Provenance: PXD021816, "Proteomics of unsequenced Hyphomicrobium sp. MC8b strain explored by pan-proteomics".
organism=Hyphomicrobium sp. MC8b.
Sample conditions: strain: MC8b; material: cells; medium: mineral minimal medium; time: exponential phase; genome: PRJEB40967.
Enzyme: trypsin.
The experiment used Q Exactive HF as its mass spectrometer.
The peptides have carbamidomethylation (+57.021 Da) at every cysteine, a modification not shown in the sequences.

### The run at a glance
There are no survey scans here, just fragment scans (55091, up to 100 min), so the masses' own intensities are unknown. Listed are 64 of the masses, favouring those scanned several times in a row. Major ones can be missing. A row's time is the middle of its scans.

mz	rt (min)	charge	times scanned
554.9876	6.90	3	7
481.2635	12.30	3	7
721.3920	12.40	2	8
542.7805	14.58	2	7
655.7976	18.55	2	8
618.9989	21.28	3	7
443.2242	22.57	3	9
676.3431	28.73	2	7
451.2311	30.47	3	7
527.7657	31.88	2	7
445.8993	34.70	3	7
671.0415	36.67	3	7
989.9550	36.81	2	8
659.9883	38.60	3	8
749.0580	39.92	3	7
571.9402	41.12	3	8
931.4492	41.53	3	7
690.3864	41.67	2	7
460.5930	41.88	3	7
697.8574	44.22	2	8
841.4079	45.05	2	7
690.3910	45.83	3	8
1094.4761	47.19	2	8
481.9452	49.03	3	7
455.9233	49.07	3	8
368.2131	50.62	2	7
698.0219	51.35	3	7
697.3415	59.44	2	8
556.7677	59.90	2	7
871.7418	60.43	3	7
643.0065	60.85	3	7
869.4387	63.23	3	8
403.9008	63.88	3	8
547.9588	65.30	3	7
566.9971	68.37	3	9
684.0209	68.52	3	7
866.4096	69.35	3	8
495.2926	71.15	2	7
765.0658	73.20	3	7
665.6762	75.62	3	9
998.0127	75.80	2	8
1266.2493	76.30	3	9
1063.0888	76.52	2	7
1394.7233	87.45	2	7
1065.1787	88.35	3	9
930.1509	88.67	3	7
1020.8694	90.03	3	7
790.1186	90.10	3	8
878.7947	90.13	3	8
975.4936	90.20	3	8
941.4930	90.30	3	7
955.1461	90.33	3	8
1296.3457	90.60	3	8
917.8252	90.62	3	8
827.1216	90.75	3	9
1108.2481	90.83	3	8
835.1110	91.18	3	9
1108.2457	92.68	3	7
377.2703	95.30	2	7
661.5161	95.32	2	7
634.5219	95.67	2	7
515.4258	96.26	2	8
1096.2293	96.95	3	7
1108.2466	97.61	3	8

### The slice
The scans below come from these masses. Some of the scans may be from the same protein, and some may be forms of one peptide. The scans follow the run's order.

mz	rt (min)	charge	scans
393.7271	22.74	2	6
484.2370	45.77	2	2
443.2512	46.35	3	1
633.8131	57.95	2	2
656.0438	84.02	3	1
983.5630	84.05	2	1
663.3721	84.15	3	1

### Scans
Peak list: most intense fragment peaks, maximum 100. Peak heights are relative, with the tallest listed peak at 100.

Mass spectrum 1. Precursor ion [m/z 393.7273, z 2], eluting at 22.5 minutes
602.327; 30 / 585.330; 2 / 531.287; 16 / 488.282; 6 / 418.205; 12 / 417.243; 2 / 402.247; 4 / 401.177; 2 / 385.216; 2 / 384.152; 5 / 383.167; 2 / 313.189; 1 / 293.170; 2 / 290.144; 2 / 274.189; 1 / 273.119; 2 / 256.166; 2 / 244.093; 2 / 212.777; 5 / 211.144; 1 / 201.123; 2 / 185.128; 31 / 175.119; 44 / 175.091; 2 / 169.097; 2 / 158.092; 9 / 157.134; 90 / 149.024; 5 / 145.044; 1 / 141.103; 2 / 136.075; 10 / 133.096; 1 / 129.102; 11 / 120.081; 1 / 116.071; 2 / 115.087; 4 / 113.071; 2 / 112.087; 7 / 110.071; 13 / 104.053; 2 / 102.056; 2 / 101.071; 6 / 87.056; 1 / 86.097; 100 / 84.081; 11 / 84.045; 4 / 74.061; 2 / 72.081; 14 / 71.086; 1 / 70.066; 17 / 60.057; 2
Peptide matches: {"ALALQDR": "95%"}
Source protein: 4-hydroxy-tetrahydrodipicolinate synthase (dapA, N0BDG3, Hyphomicrobium denitrificans)
Ion assignments: 84.045 (Q-NH3 immonium), 86.097 (L/I immonium), 101.071 (Q immonium), 112.087 (R-NH3 immonium), 157.134 (a2), 158.092 (y1-NH3), 175.119 (y1), 185.128 (b2), 244.093 (internal-QD), 256.166 (b3), 273.119 (y2-NH3), 290.144 (y2), 313.189 (internal-ALQ), 385.216 (p-NH3(2+)), 401.177 (y3-NH3), 418.205 (y3), 531.287 (y4), 602.327 (y5)

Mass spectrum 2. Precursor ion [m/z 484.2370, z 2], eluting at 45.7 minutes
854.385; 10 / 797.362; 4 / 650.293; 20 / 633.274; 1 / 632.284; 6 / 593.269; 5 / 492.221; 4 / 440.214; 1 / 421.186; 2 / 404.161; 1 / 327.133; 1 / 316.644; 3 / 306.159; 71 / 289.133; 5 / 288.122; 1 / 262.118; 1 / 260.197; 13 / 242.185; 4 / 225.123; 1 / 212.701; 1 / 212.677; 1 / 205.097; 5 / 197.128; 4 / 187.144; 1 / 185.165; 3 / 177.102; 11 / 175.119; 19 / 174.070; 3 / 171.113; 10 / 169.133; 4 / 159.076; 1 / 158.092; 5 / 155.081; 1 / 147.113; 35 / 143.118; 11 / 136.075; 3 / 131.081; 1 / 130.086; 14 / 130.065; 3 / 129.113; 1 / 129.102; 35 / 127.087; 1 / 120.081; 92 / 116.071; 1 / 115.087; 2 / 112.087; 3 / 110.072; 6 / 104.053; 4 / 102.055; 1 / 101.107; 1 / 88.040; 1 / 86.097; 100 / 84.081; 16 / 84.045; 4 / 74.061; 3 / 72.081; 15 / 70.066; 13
Peptide matches: {"LGFGTGEMR": "99%"}
Source protein: 4-hydroxy-tetrahydrodipicolinate synthase (dapA, N0BDG3, Hyphomicrobium denitrificans)
Ion assignments: 74.061 (T immonium), 84.045 (E-H2O immonium), 86.097 (L/I immonium), 102.055 (E immonium), 104.053 (M immonium), 112.087 (R-NH3 immonium), 120.081 (F immonium), 129.113 (R immonium), 131.081 (internal-GT-CO), 143.118 (a2), 158.092 (y1-NH3), 159.076 (internal-GT), 171.113 (b2), 175.119 (y1), 177.102 (internal-GF-CO), 205.097 (internal-GF), 262.118 (internal-GFG), 289.133 (y2-NH3), 306.159 (y2), 316.644 (y6-H2O(2+)), 492.221 (y4), 593.269 (y5), 632.284 (y6-H2O), 650.293 (y6), 797.362 (y7), 854.385 (y8)

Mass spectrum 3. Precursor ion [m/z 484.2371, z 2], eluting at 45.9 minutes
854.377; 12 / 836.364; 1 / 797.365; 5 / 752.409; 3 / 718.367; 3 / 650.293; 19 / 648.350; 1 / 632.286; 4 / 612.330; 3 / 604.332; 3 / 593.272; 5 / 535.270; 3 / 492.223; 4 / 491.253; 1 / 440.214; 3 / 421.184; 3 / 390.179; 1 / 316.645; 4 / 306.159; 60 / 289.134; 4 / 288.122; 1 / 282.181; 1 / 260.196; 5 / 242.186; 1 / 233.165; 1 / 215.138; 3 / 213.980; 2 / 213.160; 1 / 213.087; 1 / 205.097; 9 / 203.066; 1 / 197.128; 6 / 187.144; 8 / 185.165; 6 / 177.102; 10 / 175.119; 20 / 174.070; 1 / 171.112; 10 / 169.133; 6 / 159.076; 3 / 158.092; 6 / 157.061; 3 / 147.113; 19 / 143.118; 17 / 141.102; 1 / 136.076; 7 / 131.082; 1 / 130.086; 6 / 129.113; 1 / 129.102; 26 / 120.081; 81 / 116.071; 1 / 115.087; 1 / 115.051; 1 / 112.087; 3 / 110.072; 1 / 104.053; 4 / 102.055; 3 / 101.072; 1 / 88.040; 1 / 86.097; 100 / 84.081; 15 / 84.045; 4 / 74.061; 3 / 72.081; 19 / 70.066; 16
Same precursor as scan 2 and at about the same time. Shared peaks include that scan's b2, y1, y2, y4, y5, y6, y7 and y8.
Peptide matches: {"LGFGTGEMR": "99%"}
Source protein: 4-hydroxy-tetrahydrodipicolinate synthase (dapA, N0BDG3, Hyphomicrobium denitrificans)
Ion assignments: 74.061 (T immonium), 84.045 (E-H2O immonium), 86.097 (L/I immonium), 102.055 (E immonium), 104.053 (M immonium), 112.087 (R-NH3 immonium), 120.081 (F immonium), 129.113 (R immonium), 131.082 (internal-GT-CO), 143.118 (a2), 158.092 (y1-NH3), 159.076 (internal-GT), 171.112 (b2), 175.119 (y1), 177.102 (internal-GF-CO), 205.097 (internal-GF), 289.134 (y2-NH3), 306.159 (y2), 316.645 (y6-H2O(2+)), 390.179 (y7-H2O(2+)), 492.223 (y4), 593.272 (y5), 632.286 (y6-H2O), 650.293 (y6), 797.365 (y7), 836.364 (y8-H2O), 854.377 (y8)

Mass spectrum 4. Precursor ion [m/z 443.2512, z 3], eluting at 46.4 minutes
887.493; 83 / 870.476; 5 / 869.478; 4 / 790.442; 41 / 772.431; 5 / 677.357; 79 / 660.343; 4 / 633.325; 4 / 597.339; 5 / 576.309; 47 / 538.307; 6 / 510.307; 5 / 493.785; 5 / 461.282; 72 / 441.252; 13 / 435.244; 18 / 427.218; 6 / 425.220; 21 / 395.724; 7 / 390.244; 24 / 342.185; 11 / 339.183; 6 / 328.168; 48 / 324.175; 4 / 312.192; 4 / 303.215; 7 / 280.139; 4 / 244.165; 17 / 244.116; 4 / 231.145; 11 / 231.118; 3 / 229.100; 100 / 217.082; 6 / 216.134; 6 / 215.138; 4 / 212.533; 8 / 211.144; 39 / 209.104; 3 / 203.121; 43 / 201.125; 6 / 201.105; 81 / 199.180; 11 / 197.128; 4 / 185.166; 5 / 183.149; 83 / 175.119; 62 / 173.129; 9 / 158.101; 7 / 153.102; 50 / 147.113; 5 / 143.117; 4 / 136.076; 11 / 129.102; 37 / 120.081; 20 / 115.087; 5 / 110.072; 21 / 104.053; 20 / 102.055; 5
Peptide matches: {"LPMVPISESARK": "99%"}
Source protein: 4-hydroxy-tetrahydrodipicolinate synthase (dapA, N0BDG3, Hyphomicrobium denitrificans)
Ion assignments: 102.055 (E immonium), 104.053 (M immonium), 129.102 (y1-H2O), 147.113 (y1), 173.129 (internal-IS-CO), 183.149 (a2), 197.128 (internal-VP), 201.105 (internal-PM-CO), 201.125 (internal-IS), 203.121 (internal-MV-CO), 211.144 (b2), 217.082 (internal-SE), 229.100 (internal-PM), 231.118 (internal-MV), 231.145 (y4(2+)), 303.215 (y2), 324.175 (b3-H2O), 328.168 (internal-PMV), 339.183 (y6(2+)), 342.185 (b3), 395.724 (y7(2+)), 425.220 (internal-PMVP), 427.218 (internal-PISE), 435.244 (y8-H2O(2+)), 441.252 (b4), 461.282 (y4), 493.785 (y9(2+)), 510.307 (a5), 538.307 (b5), 677.357 (y6), 772.431 (y7-H2O), 790.442 (y7), 869.478 (y8-H2O), 870.476 (y8-NH3), 887.493 (y8)

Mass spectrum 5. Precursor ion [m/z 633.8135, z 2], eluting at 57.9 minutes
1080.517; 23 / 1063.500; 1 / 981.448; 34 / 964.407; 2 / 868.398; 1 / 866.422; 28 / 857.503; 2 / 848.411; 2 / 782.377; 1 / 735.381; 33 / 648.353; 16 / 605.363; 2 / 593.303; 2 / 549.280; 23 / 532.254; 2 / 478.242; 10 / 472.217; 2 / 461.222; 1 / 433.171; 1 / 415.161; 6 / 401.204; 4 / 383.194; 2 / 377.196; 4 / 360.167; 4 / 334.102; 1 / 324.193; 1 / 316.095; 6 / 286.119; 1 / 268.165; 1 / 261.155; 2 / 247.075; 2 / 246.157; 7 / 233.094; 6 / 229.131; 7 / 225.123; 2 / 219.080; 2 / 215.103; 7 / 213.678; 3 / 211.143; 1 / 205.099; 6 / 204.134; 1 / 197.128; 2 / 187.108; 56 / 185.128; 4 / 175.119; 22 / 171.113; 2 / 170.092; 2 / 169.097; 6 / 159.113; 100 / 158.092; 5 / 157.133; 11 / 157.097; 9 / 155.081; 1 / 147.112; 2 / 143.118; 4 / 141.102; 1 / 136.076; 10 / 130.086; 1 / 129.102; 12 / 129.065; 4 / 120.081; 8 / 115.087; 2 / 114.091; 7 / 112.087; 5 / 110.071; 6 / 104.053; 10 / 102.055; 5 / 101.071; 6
Peptide matches: {"SVVDMSVATMAR": "99%"}
Source protein: a variant or close relative of 4-hydroxy-tetrahydrodipicolinate synthase (dapA, N0BDG3, Hyphomicrobium denitrificans)
Ion assignments: 104.053 (M immonium), 112.087 (R-NH3 immonium), 143.118 (internal-VA-CO), 158.092 (y1-NH3), 159.113 (a2), 169.097 (b2-H2O), 171.113 (internal-VA), 175.119 (y1), 187.108 (b2), 205.099 (internal-TM-CO), 215.103 (internal-VD), 219.080 (internal-MS), 229.131 (y2-NH3), 233.094 (internal-TM), 246.157 (y2), 247.075 (internal-DM), 268.165 (b3-H2O), 360.167 (y3-NH3), 377.196 (y3), 383.194 (b4-H2O), 401.204 (b4), 433.171 (internal-VDMS), 461.222 (y4-NH3), 478.242 (y4), 549.280 (y5), 648.353 (y6), 735.381 (y7), 848.411 (y8-H2O), 866.422 (y8), 981.448 (y9), 1063.500 (y10-NH3), 1080.517 (y10)

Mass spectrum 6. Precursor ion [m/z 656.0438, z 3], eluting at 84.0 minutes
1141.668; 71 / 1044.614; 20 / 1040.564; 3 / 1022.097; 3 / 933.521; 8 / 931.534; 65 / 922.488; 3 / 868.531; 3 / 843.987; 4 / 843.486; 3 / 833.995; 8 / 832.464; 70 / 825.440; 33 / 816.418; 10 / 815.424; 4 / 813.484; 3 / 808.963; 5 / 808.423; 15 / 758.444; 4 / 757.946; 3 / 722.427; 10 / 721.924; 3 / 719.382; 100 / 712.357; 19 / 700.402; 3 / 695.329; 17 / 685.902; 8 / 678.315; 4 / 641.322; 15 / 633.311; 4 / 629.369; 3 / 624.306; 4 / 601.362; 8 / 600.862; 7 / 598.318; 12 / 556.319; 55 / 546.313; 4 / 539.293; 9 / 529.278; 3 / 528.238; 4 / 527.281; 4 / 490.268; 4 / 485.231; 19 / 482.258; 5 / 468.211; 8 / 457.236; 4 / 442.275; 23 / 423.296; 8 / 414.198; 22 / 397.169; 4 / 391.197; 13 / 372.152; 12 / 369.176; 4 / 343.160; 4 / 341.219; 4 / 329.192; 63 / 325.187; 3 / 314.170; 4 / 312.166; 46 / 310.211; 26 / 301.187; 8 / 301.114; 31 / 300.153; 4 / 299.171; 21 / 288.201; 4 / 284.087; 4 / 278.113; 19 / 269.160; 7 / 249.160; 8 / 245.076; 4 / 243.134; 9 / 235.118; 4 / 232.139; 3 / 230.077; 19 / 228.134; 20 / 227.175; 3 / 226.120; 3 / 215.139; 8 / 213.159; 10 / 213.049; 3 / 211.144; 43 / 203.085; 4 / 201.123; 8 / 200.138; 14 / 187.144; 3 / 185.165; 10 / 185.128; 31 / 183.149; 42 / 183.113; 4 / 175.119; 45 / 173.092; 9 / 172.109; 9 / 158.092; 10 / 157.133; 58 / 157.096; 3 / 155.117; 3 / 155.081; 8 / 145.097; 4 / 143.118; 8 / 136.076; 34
Peptide matches: {"AINDAINIPIVIYNIPGR": "99%"}
Source protein: 4-hydroxy-tetrahydrodipicolinate synthase (dapA, N0BDG3, Hyphomicrobium denitrificans)
Ion assignments: 136.076 (Y immonium), 155.081 (internal-PG), 157.133 (a2), 158.092 (y1-NH3), 175.119 (y1), 183.149 (internal-IP-CO), 185.128 (b2), 185.165 (internal-IV-CO), 200.138 (internal-IN-CO), 211.144 (internal-IP), 213.159 (internal-IV), 228.134 (internal-IN), 230.077 (internal-ND), 232.139 (y2), 278.113 (internal-YN), 299.171 (b3), 300.153 (internal-DAI), 301.114 (internal-NDA), 310.211 (internal-PIV), 312.166 (y3-NH3), 325.187 (internal-NIP), 329.192 (y3), 341.219 (internal-INI), 343.160 (internal-IND), 391.197 (internal-IYN), 397.169 (b4-NH3), 414.198 (b4), 423.296 (internal-IPIV), 442.275 (y4), 457.236 (a5), 468.211 (b5-NH3), 485.231 (b5), 490.268 (internal-VIYN), 539.293 (y5-NH3), 556.319 (y5), 598.318 (b6), 695.329 (b7-NH3), 700.402 (internal-PIVIYN), 712.357 (b7), 719.382 (y6), 808.423 (b8-NH3), 825.440 (b8), 832.464 (y7), 922.488 (b9), 931.534 (y8), 1044.614 (y9), 1141.668 (y10)

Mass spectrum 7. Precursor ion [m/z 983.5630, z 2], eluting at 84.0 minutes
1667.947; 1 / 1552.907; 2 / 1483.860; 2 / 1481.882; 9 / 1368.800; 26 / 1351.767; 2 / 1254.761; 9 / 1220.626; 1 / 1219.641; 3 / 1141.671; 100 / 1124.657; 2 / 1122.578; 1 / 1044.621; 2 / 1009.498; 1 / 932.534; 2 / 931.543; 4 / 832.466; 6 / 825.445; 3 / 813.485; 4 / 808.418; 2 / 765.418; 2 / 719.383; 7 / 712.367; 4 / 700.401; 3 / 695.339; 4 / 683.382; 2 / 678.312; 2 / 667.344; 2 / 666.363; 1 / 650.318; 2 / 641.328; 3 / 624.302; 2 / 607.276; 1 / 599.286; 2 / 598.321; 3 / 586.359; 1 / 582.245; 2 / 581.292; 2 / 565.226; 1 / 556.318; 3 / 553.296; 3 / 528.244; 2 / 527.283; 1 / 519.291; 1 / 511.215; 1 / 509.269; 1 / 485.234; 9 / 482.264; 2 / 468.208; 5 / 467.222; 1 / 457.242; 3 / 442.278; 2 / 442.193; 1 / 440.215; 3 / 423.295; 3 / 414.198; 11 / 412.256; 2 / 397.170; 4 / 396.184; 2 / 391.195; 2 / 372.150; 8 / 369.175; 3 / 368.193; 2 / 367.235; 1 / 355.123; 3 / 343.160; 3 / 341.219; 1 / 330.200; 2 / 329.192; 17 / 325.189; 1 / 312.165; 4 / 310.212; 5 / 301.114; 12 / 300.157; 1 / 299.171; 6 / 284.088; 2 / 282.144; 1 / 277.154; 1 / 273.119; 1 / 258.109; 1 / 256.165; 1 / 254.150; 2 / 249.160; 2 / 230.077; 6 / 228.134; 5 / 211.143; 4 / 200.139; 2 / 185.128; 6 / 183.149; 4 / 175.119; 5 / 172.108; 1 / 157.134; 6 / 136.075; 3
Same neutral mass as scan 6, in a different charge state and at about the same time. The peaks in common include scan 6's y3, y4, y5, y6, y7, y8, y9 and y10.
Peptide matches: {"AINDAINIPIVIYNIPGR": "99%"}
Source protein: 4-hydroxy-tetrahydrodipicolinate synthase (dapA, N0BDG3, Hyphomicrobium denitrificans)
Ion assignments: 136.075 (Y immonium), 157.134 (a2), 175.119 (y1), 183.149 (internal-IP-CO), 185.128 (b2), 200.139 (internal-IN-CO), 211.143 (internal-IP), 228.134 (internal-IN), 230.077 (internal-ND), 249.160 (internal-IY-CO), 277.154 (internal-IY), 282.144 (b3-NH3), 299.171 (b3), 300.157 (internal-DAI), 301.114 (internal-NDA), 310.212 (internal-PIV), 312.165 (y3-NH3), 325.189 (internal-NIP), 329.192 (y3), 341.219 (internal-INI), 343.160 (internal-IND), 391.195 (internal-IYN), 396.184 (b4-H2O), 397.170 (b4-NH3), 412.256 (internal-AINI), 414.198 (b4), 423.295 (internal-IPIV), 442.278 (y4), 457.242 (a5), 467.222 (b5-H2O), 468.208 (b5-NH3), 485.234 (b5), 556.318 (y5), 581.292 (b6-NH3), 586.359 (internal-PIVIY), 598.321 (b6), 695.339 (b7-NH3), 700.401 (internal-PIVIYN), 712.367 (b7), 719.383 (y6), 808.418 (b8-NH3), 825.445 (b8), 832.466 (y7), 931.543 (y8), 1044.621 (y9), 1141.671 (y10), 1254.761 (y11), 1351.767 (y12-NH3), 1368.800 (y12), 1481.882 (y13), 1552.907 (y14), 1667.947 (y15)

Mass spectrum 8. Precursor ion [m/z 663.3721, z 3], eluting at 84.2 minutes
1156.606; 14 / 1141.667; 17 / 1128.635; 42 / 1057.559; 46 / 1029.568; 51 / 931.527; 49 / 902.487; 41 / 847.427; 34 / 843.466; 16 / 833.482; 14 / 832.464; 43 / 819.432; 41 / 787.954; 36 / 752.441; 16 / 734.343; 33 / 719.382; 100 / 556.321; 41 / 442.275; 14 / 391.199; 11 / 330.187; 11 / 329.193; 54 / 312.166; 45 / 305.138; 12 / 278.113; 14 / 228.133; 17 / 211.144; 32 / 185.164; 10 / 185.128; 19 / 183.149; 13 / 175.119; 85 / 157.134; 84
Peptide matches: no confident match

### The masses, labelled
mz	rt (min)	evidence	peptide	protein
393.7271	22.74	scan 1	ALALQDR	dapA
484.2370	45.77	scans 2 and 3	LGFGTGEMR	dapA
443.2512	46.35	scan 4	LPMVPISESARK	dapA
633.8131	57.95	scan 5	SVVDMSVATMAR	a variant or close relative of dapA
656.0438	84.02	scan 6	AINDAINIPIVIYNIPGR	dapA
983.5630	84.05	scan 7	AINDAINIPIVIYNIPGR	dapA
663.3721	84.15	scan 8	unassigned	-

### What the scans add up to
- Scans 1, 2, 3, 4, 5, 6 and 7: 5 peptides of 4-hydroxy-tetrahydrodipicolinate synthase (dapA, N0BDG3, Hyphomicrobium denitrificans) or of its close relatives.